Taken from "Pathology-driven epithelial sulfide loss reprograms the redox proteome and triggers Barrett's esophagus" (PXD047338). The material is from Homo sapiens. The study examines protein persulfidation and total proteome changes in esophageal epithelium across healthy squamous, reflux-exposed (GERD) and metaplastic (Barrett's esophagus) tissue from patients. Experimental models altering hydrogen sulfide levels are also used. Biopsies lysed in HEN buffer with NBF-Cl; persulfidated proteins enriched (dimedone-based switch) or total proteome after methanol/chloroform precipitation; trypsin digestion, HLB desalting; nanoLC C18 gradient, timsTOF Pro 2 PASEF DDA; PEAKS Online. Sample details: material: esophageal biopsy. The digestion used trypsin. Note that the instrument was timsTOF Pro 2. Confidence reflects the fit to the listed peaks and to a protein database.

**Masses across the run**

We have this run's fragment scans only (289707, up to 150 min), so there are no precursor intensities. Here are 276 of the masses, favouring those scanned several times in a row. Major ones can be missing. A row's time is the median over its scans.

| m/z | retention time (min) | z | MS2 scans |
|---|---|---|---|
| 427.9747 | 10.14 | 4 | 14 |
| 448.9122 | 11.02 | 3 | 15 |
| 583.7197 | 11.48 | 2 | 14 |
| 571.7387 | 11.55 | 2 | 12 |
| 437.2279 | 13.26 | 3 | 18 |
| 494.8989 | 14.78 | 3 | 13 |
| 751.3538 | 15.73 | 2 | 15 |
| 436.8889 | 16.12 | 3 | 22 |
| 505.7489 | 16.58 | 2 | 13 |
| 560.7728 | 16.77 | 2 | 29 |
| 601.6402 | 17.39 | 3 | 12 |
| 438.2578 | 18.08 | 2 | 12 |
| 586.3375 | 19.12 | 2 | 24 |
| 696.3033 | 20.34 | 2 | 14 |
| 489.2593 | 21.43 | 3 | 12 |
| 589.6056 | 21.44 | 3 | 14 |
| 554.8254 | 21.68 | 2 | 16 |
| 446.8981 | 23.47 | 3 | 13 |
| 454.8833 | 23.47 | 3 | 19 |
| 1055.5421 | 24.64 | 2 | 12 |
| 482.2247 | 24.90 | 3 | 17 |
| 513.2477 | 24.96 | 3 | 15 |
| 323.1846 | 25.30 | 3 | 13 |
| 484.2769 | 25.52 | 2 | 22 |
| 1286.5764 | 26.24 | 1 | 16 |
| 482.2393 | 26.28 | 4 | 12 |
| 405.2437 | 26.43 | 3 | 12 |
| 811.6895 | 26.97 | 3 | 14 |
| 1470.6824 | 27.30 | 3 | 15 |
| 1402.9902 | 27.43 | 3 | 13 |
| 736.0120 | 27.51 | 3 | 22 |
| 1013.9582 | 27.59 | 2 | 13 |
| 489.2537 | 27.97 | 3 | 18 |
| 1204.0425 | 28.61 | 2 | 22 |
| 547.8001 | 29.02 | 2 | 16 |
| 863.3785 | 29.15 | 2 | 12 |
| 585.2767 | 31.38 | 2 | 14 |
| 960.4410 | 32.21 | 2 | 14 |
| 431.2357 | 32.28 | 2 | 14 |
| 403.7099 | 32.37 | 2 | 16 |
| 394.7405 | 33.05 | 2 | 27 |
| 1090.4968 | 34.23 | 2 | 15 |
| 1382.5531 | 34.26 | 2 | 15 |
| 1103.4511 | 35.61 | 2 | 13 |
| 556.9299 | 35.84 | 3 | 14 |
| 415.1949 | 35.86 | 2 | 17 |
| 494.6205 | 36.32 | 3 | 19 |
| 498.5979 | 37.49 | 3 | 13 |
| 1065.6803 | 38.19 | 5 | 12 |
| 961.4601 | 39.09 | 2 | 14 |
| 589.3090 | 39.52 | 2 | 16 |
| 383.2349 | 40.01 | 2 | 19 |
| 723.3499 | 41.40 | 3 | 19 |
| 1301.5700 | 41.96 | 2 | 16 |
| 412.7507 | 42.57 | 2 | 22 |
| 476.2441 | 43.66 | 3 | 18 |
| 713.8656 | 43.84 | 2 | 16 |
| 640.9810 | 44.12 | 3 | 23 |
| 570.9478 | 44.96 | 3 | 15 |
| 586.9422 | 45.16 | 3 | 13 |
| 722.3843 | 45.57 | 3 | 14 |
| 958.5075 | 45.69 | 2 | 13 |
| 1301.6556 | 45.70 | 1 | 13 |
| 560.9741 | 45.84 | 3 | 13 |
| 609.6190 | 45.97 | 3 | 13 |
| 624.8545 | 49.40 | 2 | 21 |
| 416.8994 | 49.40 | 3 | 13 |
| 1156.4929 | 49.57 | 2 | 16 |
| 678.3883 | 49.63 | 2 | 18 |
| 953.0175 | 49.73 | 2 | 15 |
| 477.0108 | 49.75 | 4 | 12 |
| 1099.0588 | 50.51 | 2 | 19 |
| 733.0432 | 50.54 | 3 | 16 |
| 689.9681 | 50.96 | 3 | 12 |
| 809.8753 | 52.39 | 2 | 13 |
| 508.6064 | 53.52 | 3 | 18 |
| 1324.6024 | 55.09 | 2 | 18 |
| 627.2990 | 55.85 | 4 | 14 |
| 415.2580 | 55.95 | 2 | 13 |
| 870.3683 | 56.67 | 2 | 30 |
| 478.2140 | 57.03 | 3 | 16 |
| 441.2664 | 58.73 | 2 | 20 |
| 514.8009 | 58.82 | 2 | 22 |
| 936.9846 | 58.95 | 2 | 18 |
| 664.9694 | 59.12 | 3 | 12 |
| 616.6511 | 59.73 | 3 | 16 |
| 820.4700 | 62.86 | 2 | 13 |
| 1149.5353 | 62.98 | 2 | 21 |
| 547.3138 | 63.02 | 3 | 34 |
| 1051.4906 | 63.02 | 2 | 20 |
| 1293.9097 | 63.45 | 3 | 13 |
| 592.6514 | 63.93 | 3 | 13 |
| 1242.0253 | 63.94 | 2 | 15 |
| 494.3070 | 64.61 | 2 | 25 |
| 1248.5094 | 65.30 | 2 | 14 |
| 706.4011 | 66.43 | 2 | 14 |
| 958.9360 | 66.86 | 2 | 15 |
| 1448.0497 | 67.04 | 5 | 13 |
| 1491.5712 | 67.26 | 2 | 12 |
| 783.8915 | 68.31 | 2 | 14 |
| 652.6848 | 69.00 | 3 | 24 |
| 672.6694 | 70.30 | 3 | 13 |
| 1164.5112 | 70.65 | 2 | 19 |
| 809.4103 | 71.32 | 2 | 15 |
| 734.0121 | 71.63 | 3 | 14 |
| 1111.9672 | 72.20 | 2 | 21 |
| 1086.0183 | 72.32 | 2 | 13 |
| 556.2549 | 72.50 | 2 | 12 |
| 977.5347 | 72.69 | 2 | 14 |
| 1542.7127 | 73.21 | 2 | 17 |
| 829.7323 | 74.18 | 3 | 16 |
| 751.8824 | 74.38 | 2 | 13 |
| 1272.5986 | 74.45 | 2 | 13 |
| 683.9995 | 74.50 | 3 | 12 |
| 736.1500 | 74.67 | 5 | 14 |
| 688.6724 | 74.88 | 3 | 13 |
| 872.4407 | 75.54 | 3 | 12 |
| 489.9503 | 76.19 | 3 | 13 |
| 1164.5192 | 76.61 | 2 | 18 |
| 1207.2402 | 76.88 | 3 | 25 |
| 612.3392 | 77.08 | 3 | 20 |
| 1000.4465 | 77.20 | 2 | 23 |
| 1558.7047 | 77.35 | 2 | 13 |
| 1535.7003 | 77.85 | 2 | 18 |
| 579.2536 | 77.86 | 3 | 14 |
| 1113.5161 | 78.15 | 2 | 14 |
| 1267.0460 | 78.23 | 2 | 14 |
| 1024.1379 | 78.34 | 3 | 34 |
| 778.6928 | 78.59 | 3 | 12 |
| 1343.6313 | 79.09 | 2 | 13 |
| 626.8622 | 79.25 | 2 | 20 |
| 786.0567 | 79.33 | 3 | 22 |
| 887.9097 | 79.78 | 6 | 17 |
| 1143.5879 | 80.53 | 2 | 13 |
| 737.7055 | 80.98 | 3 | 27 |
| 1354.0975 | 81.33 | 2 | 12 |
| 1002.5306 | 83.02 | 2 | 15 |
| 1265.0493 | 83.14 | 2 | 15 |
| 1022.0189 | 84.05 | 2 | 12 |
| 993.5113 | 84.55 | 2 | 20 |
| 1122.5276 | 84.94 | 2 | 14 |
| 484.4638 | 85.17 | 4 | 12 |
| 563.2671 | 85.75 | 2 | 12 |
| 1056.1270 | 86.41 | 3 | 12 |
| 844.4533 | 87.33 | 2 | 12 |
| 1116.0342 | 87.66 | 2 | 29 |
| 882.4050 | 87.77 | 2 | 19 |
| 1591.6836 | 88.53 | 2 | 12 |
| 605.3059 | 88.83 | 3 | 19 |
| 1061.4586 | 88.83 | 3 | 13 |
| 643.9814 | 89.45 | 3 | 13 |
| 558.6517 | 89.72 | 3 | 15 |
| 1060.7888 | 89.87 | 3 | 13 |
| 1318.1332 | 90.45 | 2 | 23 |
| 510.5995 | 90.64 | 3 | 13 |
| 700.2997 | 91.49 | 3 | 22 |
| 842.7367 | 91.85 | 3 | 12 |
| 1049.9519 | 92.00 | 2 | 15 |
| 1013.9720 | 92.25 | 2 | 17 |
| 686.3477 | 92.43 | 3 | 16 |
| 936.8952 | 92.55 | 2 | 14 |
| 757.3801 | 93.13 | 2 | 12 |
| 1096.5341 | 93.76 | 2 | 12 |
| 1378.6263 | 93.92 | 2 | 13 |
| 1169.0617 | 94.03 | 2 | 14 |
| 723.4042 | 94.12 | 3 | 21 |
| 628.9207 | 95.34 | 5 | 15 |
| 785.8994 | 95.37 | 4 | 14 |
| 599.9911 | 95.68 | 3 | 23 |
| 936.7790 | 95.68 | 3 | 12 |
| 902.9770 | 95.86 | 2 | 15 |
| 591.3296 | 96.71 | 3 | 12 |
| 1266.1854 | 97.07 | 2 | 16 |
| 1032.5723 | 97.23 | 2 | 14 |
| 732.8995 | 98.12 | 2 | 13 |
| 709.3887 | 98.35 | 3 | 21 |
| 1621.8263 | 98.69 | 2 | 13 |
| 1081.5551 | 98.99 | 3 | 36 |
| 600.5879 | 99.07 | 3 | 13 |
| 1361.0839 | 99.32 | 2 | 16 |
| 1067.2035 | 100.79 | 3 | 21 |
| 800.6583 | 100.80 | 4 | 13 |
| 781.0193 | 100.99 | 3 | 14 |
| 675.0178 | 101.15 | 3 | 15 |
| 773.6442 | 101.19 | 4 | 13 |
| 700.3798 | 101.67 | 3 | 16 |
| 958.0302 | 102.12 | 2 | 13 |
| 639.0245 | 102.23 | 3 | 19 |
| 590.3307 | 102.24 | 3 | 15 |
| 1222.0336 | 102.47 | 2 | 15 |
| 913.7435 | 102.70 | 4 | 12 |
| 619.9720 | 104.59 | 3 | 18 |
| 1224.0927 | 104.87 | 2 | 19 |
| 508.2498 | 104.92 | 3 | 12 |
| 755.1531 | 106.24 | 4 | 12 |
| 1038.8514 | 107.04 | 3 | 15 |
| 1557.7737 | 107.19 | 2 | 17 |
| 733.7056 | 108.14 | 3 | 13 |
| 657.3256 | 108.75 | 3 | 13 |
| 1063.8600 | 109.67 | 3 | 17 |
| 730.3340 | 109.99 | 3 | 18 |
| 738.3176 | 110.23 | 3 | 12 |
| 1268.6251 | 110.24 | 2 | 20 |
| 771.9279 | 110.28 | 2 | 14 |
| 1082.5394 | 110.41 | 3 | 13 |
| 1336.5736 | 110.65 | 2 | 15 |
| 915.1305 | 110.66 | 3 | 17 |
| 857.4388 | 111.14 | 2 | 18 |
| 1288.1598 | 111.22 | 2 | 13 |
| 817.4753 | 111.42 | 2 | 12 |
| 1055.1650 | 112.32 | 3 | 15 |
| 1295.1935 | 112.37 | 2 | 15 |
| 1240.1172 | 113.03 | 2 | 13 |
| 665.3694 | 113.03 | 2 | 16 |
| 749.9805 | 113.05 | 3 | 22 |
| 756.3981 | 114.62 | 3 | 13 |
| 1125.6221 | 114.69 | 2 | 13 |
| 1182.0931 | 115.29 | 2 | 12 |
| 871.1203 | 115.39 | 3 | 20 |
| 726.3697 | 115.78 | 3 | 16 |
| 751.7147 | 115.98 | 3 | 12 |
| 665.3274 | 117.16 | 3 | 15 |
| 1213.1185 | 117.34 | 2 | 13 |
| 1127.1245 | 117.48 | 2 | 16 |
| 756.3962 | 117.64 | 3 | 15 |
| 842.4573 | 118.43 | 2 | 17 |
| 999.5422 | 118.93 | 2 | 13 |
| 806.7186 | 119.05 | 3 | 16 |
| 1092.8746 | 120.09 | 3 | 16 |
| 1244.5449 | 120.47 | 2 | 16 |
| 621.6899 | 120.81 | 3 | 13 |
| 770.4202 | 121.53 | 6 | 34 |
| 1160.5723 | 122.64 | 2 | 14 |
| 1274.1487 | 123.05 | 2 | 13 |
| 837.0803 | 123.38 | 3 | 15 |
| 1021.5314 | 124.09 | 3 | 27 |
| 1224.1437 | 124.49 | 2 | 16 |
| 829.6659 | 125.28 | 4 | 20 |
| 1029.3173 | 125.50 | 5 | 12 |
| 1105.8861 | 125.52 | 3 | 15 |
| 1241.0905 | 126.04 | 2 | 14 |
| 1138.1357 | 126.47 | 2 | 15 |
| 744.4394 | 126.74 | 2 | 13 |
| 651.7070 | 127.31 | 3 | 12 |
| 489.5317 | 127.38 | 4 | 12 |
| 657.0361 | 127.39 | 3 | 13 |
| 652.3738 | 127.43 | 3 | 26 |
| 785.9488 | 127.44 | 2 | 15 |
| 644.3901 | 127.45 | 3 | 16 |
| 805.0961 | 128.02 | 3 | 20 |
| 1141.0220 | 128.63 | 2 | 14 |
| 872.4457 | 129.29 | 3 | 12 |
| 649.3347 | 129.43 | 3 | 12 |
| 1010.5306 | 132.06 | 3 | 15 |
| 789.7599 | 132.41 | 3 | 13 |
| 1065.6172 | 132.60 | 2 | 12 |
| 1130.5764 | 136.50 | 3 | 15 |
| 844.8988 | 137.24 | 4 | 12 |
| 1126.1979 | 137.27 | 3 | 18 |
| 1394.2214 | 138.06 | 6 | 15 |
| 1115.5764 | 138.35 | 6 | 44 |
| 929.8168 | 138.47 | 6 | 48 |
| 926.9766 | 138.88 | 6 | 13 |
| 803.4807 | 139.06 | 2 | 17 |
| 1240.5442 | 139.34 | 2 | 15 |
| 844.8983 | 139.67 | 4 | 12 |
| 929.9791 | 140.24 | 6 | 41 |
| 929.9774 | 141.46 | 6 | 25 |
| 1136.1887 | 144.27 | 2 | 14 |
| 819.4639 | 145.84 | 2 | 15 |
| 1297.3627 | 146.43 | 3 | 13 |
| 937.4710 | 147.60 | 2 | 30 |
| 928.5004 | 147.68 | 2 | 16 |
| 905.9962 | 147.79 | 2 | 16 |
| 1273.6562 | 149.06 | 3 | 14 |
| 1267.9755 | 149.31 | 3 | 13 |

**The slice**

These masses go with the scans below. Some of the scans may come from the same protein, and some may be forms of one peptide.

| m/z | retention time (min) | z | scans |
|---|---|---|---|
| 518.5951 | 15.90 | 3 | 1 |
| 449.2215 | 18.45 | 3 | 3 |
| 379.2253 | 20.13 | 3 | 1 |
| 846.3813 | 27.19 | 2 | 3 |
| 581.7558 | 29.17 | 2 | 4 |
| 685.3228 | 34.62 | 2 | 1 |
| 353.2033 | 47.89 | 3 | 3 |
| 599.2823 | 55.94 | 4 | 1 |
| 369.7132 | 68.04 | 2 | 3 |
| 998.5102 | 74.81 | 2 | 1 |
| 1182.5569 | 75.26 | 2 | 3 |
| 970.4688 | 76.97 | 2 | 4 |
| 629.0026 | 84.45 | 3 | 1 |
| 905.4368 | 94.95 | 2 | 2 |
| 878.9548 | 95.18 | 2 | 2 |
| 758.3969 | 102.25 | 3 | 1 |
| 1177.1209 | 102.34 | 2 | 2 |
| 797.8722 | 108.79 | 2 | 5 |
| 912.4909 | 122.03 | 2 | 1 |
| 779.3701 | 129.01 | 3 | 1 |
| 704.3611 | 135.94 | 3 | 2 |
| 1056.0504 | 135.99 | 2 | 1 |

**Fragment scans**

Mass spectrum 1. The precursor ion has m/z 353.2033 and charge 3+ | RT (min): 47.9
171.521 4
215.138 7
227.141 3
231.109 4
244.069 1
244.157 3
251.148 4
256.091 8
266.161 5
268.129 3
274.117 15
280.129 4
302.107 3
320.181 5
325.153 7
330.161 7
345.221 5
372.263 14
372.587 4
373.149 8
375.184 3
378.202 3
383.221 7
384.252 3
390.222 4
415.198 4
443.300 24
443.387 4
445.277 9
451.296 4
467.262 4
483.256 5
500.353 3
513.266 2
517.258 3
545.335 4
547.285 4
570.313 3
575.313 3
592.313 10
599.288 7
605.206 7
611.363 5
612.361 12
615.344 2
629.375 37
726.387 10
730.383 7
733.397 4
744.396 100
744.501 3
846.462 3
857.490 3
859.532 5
Leading candidate: VTLDWAKPK
Posterior probability: 99%
Competing matches: none found
From: Nucleolin (NCL, P19338)
Peak labels: 215.138 [int. TL]; 227.141 [y2-NH3+]; 372.263 [y3+]; 373.149 [int. DWA]; 415.198 [int. LDW]; 443.300 [y4+]; 612.361 [y5-NH3+]; 629.375 [y5+]; 726.387 [y6-H2O+]; 744.396 [y6+]; 857.490 [y7+]

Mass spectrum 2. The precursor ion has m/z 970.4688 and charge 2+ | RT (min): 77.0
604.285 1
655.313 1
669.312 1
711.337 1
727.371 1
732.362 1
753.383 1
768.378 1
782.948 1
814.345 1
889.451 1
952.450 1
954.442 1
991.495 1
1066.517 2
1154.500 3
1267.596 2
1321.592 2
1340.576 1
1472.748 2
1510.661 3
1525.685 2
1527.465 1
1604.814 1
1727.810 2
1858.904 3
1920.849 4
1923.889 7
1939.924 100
Leading candidate: TLEDLTLDSGYGGAADSVR
Posterior probability: 60%
Competing matches: another sequence or form (confidence 40%)
From: Ankyrin repeat- and BTB/POZ domain-containing protein 3 (ABTB3, A6QL63), if the peptide is right
Peak labels: 732.362 [y8+]; 952.450 [y10+]; 1154.500 [y12+]; 1267.596 [y13+]; 1939.924 [precursor+]

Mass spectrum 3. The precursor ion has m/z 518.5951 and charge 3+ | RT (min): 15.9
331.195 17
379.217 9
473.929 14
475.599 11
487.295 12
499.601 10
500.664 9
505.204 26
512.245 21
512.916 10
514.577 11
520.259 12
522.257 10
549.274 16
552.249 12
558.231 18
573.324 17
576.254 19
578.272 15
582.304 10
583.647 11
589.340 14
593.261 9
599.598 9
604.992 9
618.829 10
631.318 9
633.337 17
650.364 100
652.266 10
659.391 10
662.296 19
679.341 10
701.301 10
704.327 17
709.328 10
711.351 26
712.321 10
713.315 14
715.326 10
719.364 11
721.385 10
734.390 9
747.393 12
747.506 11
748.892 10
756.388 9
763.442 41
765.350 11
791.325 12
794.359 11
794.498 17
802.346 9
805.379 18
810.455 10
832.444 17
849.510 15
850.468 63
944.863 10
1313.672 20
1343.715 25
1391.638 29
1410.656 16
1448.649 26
Leading candidate: GGKDM(+15.99)AQSIYRPSK
Posterior probability: 99%
Competing matches: none found
From: SNW domain-containing protein 1 (SNW1, Q13573)
Peak labels: 331.195 [y3+]; 487.295 [y4+]; 505.204 [b5+]; 512.245 [b6-CH4SO+]; 512.916 [precursor-NH3+++]; 558.231 [b6-H2O+]; 576.254 [b6+]; 633.337 [y5-NH3+]; 650.364 [y5+]; 704.327 [b13++]; 711.351 [y12-H2O++]; 748.892 [y13++]; 763.442 [y6+]; 791.325 [b8+]; 850.468 [y7+]

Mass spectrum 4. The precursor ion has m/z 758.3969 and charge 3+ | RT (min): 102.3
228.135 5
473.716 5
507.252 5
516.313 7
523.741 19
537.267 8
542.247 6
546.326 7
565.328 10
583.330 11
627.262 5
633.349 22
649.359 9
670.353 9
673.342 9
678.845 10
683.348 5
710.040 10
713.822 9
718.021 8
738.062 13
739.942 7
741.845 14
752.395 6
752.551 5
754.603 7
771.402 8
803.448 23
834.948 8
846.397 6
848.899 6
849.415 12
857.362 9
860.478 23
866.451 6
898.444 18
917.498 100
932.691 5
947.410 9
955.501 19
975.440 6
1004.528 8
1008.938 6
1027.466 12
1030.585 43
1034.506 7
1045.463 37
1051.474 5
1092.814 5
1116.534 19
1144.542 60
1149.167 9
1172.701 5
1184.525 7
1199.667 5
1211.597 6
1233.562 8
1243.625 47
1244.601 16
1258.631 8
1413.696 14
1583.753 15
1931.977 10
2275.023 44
Leading candidate: ASIAGHM(+15.99)FDVVVIGGGISGLSAAK
Posterior probability: 90%
Competing matches: none found
From: Amine oxidase [flavin-containing] A (MAOA, P21397)
Peak labels: 473.716 [b9++]; 537.267 [b6+]; 546.326 [y6+]; 565.328 [y13++]; 633.349 [y7+]; 678.845 [b13++]; 752.395 [precursor-H2O+++]; 803.448 [y9+]; 860.478 [y10+]; 917.498 [y11+]; 1027.466 [b10-H2O+]; 1030.585 [y12+]; 1045.463 [b10+]; 1144.542 [b11+]; 1243.625 [b12+]; 1413.696 [b14+]

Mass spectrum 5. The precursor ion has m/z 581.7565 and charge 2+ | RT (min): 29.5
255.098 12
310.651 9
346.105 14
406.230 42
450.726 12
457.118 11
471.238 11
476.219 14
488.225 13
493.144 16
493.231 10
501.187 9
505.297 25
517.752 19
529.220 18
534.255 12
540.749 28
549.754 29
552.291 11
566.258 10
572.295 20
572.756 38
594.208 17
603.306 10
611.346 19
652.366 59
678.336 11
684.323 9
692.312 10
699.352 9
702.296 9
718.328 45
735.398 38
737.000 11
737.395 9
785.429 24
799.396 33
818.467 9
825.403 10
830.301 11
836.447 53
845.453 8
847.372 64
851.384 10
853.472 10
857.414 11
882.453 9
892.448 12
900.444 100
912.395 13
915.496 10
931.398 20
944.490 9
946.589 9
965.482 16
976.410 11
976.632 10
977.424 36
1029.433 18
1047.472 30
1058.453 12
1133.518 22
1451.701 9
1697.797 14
Leading candidate: DM(+15.99)TM(+15.99)FVTASK
Posterior probability: 99%
Competing matches: none found
From: Eukaryotic translation initiation factor 3 subunit I (EIF3I, Q13347)
Peak labels: 346.105 [b3-H2O+]; 406.230 [y4+]; 450.726 [y8++]; 493.144 [b4-H2O+]; 505.297 [y5+]; 549.754 [precursor-CH4SO++]; 572.756 [precursor-H2O++]; 652.366 [y6+]; 735.398 [y7-CH4SO+]; 799.396 [y7+]; 836.447 [y8-CH4SO+]; 900.444 [y8+]; 1047.472 [y9+]

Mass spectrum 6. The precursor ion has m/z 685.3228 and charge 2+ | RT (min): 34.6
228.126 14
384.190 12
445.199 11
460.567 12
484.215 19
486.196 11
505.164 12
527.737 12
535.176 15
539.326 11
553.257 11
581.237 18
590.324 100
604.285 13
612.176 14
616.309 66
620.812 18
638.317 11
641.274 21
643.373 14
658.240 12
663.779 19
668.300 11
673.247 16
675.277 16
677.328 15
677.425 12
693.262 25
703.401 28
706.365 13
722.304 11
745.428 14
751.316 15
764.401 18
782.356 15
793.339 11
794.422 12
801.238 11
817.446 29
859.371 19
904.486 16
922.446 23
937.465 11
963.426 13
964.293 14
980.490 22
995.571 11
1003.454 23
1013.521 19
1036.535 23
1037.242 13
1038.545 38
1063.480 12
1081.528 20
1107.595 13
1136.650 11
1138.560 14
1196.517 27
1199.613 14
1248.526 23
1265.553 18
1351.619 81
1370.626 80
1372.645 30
Leading candidate: SGSGTM(+31.99)NLGGSLTR
Posterior probability: 40%
Competing matches: another sequence or form (confidence 60%)
From: F-actin-capping protein subunit beta (CAPZB, P47756), if the peptide is right
Peak labels: 535.176 [b6-H2O+]; 590.324 [y6+]; 604.285 [y12-H2O++]; 703.401 [y7+]; 817.446 [y8+]; 980.490 [y9+]; 1081.528 [y10+]; 1138.560 [y11+]

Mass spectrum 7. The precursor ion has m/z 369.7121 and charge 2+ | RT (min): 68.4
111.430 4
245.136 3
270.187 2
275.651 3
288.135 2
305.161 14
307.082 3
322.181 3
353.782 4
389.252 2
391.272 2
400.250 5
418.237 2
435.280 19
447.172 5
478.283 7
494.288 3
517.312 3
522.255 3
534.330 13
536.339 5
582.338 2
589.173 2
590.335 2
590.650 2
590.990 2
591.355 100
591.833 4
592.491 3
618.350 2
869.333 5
Leading candidate: FGTGTKK
Posterior probability: 65%
Competing matches: another sequence or form (confidence 35%)
From: PH and SEC7 domain-containing protein 2 (PSD2, Q9BQI7), if the peptide is right
Peak labels: 288.135 [b3-H2O+]; 534.330 [y5+]; 591.355 [y6+]

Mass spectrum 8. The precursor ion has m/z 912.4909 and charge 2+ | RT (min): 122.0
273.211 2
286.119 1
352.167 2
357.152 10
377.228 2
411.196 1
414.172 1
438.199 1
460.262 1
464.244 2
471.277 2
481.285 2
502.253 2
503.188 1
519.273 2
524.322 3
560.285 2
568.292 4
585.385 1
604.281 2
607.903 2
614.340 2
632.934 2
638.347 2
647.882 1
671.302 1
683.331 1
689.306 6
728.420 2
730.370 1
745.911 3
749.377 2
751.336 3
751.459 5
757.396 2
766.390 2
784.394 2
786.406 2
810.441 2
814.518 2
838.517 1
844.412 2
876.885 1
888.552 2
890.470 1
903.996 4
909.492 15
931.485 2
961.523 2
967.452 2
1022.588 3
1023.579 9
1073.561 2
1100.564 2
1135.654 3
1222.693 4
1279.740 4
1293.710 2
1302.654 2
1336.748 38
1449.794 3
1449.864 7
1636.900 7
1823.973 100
Leading candidate: STWIGGSILASLDTFKK
Posterior probability: 99%
Competing matches: none found
From: Alpha-centractin (ACTR1A, P61163) (or a close relative)
Peak labels: 357.152 [b3-H2O+]; 638.347 [y5+]; 671.302 [b7-H2O+]; 784.394 [b8-H2O+]; 903.996 [precursor-NH3++]; 909.492 [y8+]; 1022.588 [y9+]; 1073.561 [b11+]; 1135.654 [y10+]; 1222.693 [y11+]; 1279.740 [y12+]; 1336.748 [y13+]; 1823.973 [precursor+]

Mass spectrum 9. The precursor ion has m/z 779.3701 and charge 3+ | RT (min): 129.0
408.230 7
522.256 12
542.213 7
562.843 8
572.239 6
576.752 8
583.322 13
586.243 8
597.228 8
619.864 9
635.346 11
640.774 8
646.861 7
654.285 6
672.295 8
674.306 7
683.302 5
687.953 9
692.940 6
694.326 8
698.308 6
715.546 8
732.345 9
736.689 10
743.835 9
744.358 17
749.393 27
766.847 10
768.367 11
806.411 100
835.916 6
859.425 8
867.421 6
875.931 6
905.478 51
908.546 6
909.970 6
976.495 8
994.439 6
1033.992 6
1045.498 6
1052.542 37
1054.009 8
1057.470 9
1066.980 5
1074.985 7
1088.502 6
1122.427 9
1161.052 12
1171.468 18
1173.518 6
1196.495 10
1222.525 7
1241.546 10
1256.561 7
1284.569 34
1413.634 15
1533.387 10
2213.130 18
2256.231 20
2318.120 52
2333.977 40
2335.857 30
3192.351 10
Leading candidate: VEGTEPTTAFNLFVGNLNFNK and an aluminium ion in place of three protons (+23.958 Da), position not fixed by the fragments
Posterior probability: 40%
Competing matches: another sequence or form (confidence 60%)
From: Nucleolin (NCL, P19338), if the peptide is right
Peak labels: 408.230 [y3+]; 522.256 [y4+]; 583.322 [y10++]; 635.346 [y5+]; 749.393 [y6+]; 806.411 [y7+]; 905.478 [y8+]; 1033.992 [y19-NH3++]; 1052.542 [y9+]; 1171.468 [b11+]; 1256.561 [a12+]; 1284.569 [b12+]; 1413.634 [b13-H2O+]

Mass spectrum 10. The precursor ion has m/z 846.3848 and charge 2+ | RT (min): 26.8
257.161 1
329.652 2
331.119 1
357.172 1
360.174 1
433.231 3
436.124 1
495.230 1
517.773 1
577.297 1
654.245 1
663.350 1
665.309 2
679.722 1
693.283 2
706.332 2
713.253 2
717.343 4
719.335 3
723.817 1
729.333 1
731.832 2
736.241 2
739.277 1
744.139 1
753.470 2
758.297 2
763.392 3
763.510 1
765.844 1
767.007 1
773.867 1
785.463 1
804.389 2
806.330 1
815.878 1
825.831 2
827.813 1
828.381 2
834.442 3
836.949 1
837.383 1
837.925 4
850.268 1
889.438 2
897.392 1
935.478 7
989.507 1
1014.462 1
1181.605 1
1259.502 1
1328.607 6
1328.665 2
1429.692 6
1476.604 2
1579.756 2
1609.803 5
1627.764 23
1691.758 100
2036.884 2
Compared with scan 5, this peptide measures about 529.26 Da heavier. Moved by the same mass: that scan's y4+ to 935.478 (y9+ here), y6+ to 1181.605 (y11+ here), y7+ to 1328.665 (y12+ here), y8+ to 1429.692 (y13+ here).
Leading candidate: DM(+15.99)TM(+15.99)FVTASKDNTAK
Posterior probability: 90%
Competing matches: none found
From: Eukaryotic translation initiation factor 3 subunit I (EIF3I, Q13347)
Peak labels: 517.773 [y10++]; 739.277 [b6-H2O+]; 763.392 [y7+]; 834.442 [y8+]; 837.383 [precursor-H2O++]; 935.478 [y9+]; 1181.605 [y11+]; 1328.665 [y12+]; 1429.692 [y13+]; 1691.758 [precursor+]

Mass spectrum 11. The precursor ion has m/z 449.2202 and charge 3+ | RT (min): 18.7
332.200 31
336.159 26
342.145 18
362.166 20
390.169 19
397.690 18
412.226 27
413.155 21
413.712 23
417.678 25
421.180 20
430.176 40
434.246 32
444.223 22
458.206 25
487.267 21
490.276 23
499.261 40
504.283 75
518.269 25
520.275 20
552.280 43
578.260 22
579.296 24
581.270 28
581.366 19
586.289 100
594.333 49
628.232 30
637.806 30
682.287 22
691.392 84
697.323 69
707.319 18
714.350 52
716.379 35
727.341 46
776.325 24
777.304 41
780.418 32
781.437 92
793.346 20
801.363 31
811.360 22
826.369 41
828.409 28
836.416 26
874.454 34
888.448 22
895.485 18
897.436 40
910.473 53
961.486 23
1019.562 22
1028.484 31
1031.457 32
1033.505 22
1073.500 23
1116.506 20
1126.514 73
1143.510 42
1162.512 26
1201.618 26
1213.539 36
Leading candidate: AIEGFNQSSHQK
Posterior probability: 99%
Competing matches: none found
From: UDP-N-acetylhexosamine pyrophosphorylase (UAP1, Q16222)
Peak labels: 412.226 [y3+]; 499.261 [y4+]; 518.269 [b5+]; 581.270 [y10++]; 586.289 [y5+]; 637.806 [y11++]; 697.323 [y6-NH3+]; 714.350 [y6+]; 811.360 [y7-NH3+]; 828.409 [y7+]; 1143.510 [y10-H2O+]

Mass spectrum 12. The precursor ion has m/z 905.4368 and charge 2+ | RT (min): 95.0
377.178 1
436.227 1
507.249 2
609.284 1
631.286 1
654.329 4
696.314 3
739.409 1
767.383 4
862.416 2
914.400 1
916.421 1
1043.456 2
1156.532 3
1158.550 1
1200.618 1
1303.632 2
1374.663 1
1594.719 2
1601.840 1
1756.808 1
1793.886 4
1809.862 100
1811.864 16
Leading candidate: SKGYAFIEFASFEDAK
Posterior probability: 90%
Competing matches: none found
From: Nucleolin (NCL, P19338)
Peak labels: 436.227 [b4+]; 507.249 [b5+]; 609.284 [y5+]; 654.329 [b6+]; 696.314 [y6+]; 1043.456 [y9+]; 1156.532 [y10+]; 1303.632 [y11+]; 1374.663 [y12+]; 1594.719 [y14+]; 1809.862 [precursor+]

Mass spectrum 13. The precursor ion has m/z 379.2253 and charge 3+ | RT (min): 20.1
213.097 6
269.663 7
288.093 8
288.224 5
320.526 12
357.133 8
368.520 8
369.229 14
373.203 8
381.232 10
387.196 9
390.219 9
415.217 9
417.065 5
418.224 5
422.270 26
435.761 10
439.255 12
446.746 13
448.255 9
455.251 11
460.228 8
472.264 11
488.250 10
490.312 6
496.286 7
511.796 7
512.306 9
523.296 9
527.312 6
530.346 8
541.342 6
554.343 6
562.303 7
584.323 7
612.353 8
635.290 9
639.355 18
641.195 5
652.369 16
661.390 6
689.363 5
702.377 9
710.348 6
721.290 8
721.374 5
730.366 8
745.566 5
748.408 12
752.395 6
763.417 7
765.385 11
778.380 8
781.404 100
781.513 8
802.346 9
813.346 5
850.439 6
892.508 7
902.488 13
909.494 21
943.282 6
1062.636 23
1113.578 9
Leading candidate: ILKETEFKK
Posterior probability: 98%
Competing matches: none found
From: Epidermal growth factor receptor (EGFR, P00533)
Peak labels: 422.270 [y3+]; 446.746 [y7-NH3++]; 455.251 [y7++]; 511.796 [y8++]; 652.369 [y5+]; 781.404 [y6+]; 909.494 [y7+]

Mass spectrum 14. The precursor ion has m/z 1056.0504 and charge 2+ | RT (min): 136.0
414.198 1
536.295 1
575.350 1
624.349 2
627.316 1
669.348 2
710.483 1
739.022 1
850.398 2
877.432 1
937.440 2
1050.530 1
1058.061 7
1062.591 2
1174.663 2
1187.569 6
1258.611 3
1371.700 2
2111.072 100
Leading candidate: GAVDALAAALAHISGASSFEPR
Posterior probability: 90%
Competing matches: none found
From: ATP-dependent RNA helicase DDX50 (DDX50, Q9BQ39)
Peak labels: 414.198 [b5+]; 669.348 [b8+]; 850.398 [y8+]; 937.440 [y9+]; 1050.530 [y10+]; 1174.663 [b13+]; 1187.569 [y11+]; 1258.611 [y12+]; 1371.700 [y13+]; 2111.072 [precursor+]

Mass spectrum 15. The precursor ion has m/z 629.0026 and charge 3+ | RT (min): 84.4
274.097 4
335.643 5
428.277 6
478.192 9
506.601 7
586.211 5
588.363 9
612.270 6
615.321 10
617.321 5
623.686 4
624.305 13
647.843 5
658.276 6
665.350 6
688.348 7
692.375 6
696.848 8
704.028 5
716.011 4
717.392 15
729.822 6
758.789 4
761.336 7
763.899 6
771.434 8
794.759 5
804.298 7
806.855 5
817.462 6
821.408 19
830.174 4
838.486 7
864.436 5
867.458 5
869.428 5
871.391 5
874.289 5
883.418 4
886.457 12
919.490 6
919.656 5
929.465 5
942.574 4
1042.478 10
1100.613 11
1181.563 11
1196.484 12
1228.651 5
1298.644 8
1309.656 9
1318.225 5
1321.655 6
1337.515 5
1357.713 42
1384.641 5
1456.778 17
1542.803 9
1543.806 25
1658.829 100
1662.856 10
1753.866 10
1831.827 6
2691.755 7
Leading candidate: LLDSVEQDFHLEIAKK
Posterior probability: 99%
Competing matches: none found
From: Twinfilin-2 (TWF2, Q6IBS0)
Peak labels: 588.363 [y5+]; 763.899 [y13-NH3++]; 821.408 [y14-NH3++]; 883.418 [b8-NH3+]; 886.457 [y15++]; 1100.613 [y9+]; 1228.651 [y10+]; 1357.713 [y11+]; 1456.778 [y12+]; 1543.806 [y13+]; 1658.829 [y14+]

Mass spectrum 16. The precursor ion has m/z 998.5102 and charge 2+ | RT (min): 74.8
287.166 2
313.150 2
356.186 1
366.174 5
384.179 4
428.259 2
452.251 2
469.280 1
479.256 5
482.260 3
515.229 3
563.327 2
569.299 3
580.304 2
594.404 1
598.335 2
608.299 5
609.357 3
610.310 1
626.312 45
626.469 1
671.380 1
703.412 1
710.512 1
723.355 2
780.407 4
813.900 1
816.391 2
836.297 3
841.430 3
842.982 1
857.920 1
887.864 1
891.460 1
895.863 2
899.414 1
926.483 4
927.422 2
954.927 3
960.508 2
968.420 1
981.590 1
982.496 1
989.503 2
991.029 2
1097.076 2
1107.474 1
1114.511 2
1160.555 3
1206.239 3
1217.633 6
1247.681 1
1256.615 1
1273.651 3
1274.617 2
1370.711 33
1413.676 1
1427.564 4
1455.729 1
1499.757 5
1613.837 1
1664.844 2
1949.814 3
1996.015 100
Leading candidate: SGPAALEPGPSESLTASSPLK
Posterior probability: 90%
Competing matches: none found
From: Leukotriene B4 receptor 1 (LTB4R, Q15722)
Peak labels: 313.150 [b4+]; 366.174 [b5-H2O+]; 479.256 [b6-H2O+]; 482.260 [int. PAALE]; 608.299 [b7-H2O+]; 626.312 [b7+]; 723.355 [b8+]; 926.483 [y19++]; 989.503 [precursor-H2O++]; 1256.615 [y13-NH3+]; 1273.651 [y13+]; 1370.711 [y14+]; 1499.757 [y15+]; 1996.015 [precursor+]

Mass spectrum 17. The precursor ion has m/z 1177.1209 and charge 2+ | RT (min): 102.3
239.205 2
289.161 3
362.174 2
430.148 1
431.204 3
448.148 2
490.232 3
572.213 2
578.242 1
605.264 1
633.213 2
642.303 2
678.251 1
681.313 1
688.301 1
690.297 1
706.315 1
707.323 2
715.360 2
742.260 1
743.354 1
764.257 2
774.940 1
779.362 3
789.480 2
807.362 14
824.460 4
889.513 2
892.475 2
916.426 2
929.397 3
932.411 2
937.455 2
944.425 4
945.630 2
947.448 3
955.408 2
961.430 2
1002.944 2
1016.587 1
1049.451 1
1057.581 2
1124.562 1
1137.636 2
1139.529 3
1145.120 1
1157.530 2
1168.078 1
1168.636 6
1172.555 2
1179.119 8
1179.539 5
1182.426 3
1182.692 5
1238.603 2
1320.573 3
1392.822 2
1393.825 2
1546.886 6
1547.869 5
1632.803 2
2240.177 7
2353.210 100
Leading candidate: TDTM(+15.99)IQTPGPLPAPQLTSTVLR
Posterior probability: 90%
Competing matches: none found
From: Cohesin subunit SA-1 (STAG1, Q8WVM7)
Peak labels: 578.242 [b5+]; 688.301 [b6-H2O+]; 706.315 [b6+]; 743.354 [b7-CH4SO+]; 779.362 [a7+]; 789.480 [y7+]; 807.362 [b7+]; 824.460 [y16++]; 961.430 [b9+]; 1145.120 [precursor-CH4SO++]; 1182.692 [y11+]; 1392.822 [y13+]; 1393.825 [y13+ isotope]; 1546.886 [y15+]

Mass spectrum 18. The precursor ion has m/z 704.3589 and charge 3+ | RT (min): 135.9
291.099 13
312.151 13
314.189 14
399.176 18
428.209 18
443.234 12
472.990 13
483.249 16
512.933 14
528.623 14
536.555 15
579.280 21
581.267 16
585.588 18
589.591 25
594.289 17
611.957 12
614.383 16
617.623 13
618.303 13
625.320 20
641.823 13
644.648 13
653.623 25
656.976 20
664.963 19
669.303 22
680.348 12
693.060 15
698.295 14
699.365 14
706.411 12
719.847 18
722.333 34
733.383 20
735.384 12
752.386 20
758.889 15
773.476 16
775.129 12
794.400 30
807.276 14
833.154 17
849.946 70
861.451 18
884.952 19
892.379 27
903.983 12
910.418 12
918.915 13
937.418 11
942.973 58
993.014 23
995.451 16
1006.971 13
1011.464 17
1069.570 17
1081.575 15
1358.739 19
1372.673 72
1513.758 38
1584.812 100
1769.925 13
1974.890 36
Leading candidate: GAVDALAAALAHISGASSFEPR
Posterior probability: 60%
Competing matches: another sequence or form (confidence 40%)
From: ATP-dependent RNA helicase DDX50 (DDX50, Q9BQ39), if the peptide is right
Peak labels: 594.289 [y11++]; 722.333 [y6+]; 1513.758 [y15+]; 1584.812 [y16+]

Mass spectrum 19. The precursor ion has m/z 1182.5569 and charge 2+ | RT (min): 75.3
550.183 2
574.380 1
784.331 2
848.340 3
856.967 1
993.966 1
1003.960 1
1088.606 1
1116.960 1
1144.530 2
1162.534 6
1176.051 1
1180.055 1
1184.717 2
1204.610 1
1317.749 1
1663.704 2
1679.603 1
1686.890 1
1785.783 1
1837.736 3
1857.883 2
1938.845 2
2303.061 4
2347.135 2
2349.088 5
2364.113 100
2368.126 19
Leading candidate: M(+15.99)ESADQAVAELN(+0.98)GTQVESVQLK
Posterior probability: 55%
Competing matches: another sequence or form (confidence 45%)
From: Negative elongation factor E (NELFE, P18615), if the peptide is right
Peak labels: 550.183 [b5+]; 848.340 [b8+]; 1088.606 [y10+]; 1686.890 [y16+]; 2364.113 [precursor+]

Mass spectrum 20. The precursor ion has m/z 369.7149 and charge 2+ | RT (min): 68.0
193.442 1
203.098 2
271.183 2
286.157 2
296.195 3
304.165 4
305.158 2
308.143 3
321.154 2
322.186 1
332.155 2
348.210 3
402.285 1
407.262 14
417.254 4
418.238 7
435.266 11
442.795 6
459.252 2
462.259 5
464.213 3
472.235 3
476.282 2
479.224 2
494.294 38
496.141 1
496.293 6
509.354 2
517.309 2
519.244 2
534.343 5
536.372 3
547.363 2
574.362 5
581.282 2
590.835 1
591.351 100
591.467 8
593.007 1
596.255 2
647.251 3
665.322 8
Leading candidate: FGTGTKK
Posterior probability: 25%
Competing matches: another sequence or form (confidence 75%)
From: PH and SEC7 domain-containing protein 2 (PSD2, Q9BQI7), if the peptide is right
Peak labels: 464.213 [b5+]; 591.351 [y6+]

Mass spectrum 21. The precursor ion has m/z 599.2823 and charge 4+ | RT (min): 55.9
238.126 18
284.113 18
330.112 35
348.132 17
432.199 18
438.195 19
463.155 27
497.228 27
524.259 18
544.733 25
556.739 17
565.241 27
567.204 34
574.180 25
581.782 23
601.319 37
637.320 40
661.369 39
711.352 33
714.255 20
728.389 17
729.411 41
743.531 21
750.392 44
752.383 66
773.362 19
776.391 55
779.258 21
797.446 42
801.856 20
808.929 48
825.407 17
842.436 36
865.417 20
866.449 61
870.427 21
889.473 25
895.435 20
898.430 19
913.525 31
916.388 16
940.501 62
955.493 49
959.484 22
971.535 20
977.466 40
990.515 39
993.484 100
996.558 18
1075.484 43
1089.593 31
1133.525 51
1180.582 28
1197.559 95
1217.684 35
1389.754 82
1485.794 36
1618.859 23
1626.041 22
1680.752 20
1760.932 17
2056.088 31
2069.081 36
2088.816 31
Leading candidate: EAM(+15.99)EDGEIDGNKVTLDW(+31.99)AKPK
Posterior probability: 35%
Competing matches: another sequence or form (confidence 65%)
From: Nucleolin (NCL, P19338), if the peptide is right
Peak labels: 330.112 [b3-H2O+]; 574.180 [b5-H2O+]; 661.369 [y5+]; 714.255 [b7-CH4SO+]; 752.383 [y13++]; 776.391 [y6+]; 808.929 [y14++]; 889.473 [y7+]; 959.484 [y17++]; 990.515 [y8+]; 1089.593 [y9+]; 1197.559 [precursor++]; 1217.684 [y10+]; 1485.794 [y13-H2O+]

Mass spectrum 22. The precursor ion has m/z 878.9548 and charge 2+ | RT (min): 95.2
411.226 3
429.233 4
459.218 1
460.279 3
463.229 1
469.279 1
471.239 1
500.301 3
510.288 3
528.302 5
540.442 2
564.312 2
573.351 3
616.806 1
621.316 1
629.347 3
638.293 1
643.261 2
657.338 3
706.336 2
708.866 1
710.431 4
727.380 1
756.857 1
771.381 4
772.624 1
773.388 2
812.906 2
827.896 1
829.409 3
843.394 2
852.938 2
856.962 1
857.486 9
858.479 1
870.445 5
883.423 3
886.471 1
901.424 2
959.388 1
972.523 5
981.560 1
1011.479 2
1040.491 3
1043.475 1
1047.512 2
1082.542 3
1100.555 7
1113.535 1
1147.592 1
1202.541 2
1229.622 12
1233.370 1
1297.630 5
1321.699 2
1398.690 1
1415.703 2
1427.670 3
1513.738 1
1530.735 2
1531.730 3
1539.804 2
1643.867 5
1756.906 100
Relative to scan 15, this peptide measures about 128.09 Da lighter. Moved by the same mass: that scan's y5+ to 460.279 (y4+ here), y9+ to 972.523 (y8+ here), y10+ to 1100.555 (y9+ here), y11+ to 1229.622 (y10+ here), y13+ to 1415.703 (y12+ here).
Leading candidate: LLDSVEQDFHLEIAK
Posterior probability: 99%
Competing matches: none found
From: Twinfilin-2 (TWF2, Q6IBS0)
Peak labels: 411.226 [b4-H2O+]; 429.233 [b4+]; 460.279 [y4+]; 510.288 [b5-H2O+]; 528.302 [b5+]; 573.351 [y5+]; 629.347 [a6+]; 657.338 [b6+]; 710.431 [y6+]; 756.857 [y13-H2O++]; 857.486 [y7+]; 870.445 [precursor-NH3++]; 972.523 [y8+]; 1047.512 [b9+]; 1082.542 [y9-H2O+]; 1100.555 [y9+]; 1229.622 [y10+]; 1297.630 [b11+]; 1398.690 [y12-NH3+]; 1415.703 [y12+]; 1513.738 [y13-NH3+]; 1530.735 [y13+]; 1756.906 [precursor+]

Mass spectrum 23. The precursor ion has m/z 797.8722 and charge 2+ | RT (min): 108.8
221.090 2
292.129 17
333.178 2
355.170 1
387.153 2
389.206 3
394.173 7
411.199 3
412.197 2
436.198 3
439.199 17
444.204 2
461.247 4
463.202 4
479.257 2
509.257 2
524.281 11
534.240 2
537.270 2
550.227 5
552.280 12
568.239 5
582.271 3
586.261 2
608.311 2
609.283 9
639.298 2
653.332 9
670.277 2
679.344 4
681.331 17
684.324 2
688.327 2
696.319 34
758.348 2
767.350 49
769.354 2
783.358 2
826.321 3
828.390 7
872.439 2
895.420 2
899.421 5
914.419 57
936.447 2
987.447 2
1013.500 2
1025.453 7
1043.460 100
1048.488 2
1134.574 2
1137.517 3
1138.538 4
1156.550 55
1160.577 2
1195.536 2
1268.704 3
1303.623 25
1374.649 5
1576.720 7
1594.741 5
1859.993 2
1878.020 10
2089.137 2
Relative to scan 12, this peptide measures about 215.13 Da lighter. Shared peaks include that scan's y5+, y6+, y9+, y10+, y11+ and y12+. Shifted by that mass: that scan's b6+ to 439.199 (b4+ here).
Leading candidate: GYAFIEFASFEDAK
Posterior probability: 99%
Competing matches: none found
From: Nucleolin (NCL, P19338)
Peak labels: 221.090 [b2+]; 292.129 [b3+]; 333.178 [y3+]; 411.199 [a4+]; 439.199 [b4+]; 444.204 [y4-H2O+]; 524.281 [a5+]; 537.270 [int. FIEF]; 552.280 [b5+]; 609.283 [y5+]; 653.332 [a6+]; 681.331 [b6+]; 696.319 [y6+]; 767.350 [y7+]; 769.354 [y13++]; 828.390 [b7+]; 899.421 [b8+]; 914.419 [y8+]; 1025.453 [y9-H2O+]; 1043.460 [y9+]; 1138.538 [y10-H2O+]; 1156.550 [y10+]; 1303.623 [y11+]; 1374.649 [y12+]; 1594.741 [precursor+]

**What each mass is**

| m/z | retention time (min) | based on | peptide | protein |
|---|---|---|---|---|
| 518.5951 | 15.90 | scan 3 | GGKDM(+15.99)AQSIYRPSK | SNW1 |
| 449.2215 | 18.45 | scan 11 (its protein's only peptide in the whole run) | AIEGFNQSSHQK | UAP1 (rests on one peptide) |
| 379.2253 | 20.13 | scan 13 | ILKETEFKK | EGFR |
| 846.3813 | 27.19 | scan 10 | DM(+15.99)TM(+15.99)FVTASKDNTAK | EIF3I |
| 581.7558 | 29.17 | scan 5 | DM(+15.99)TM(+15.99)FVTASK | EIF3I |
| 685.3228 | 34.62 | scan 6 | SGSGTM(+31.99)NLGGSLTR (only a guess) | CAPZB, if the peptide is right |
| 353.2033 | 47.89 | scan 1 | VTLDWAKPK | NCL |
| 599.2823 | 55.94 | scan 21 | EAM(+15.99)EDGEIDGNKVTLDW(+31.99)AKPK (only a guess) | NCL, if the peptide is right |
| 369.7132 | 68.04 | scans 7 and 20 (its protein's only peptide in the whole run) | FGTGTKK (uncertain) | PSD2, if the peptide is right (rests on one peptide) |
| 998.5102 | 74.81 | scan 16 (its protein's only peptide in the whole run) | SGPAALEPGPSESLTASSPLK | LTB4R (rests on one peptide) |
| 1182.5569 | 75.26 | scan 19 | M(+15.99)ESADQAVAELN(+0.98)GTQVESVQLK (uncertain) | NELFE, if the peptide is right |
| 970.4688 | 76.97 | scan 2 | TLEDLTLDSGYGGAADSVR (uncertain) | ABTB3, if the peptide is right |
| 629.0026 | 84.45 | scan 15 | LLDSVEQDFHLEIAKK | TWF2 |
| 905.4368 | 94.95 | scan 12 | SKGYAFIEFASFEDAK | NCL |
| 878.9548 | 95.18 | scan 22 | LLDSVEQDFHLEIAK | TWF2 |
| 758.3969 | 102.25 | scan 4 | ASIAGHM(+15.99)FDVVVIGGGISGLSAAK | MAOA |
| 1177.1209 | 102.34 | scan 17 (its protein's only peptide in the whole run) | TDTM(+15.99)IQTPGPLPAPQLTSTVLR | STAG1 (rests on one peptide) |
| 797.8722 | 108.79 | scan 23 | GYAFIEFASFEDAK | NCL |
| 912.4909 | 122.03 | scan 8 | STWIGGSILASLDTFKK | ACTR1A (or a close relative) |
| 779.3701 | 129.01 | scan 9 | VEGTEPTTAFNLFVGNLNFNK with an aluminium ion in place of three protons (+23.958 Da) (unlocalised) (only a guess) | NCL, if the peptide is right |
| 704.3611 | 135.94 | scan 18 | GAVDALAAALAHISGASSFEPR (uncertain) | DDX50, if the peptide is right |
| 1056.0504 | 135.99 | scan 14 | GAVDALAAALAHISGASSFEPR | DDX50 |

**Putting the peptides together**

- Scans 1, 12 and 23: 3 peptides of Nucleolin (NCL, P19338). These scans cover residues 522-537 and 640-648 of its 710 residues. Scans 9 and 21 may belong here too.
- Scans 5 and 10: 2 peptides of Eukaryotic translation initiation factor 3 subunit I (EIF3I, Q13347). These scans cover residues 199-213 of its 325 residues.
- Scans 15 and 22: 2 peptides of Twinfilin-2 (TWF2, Q6IBS0). These scans cover residues 279-294 of its 349 residues.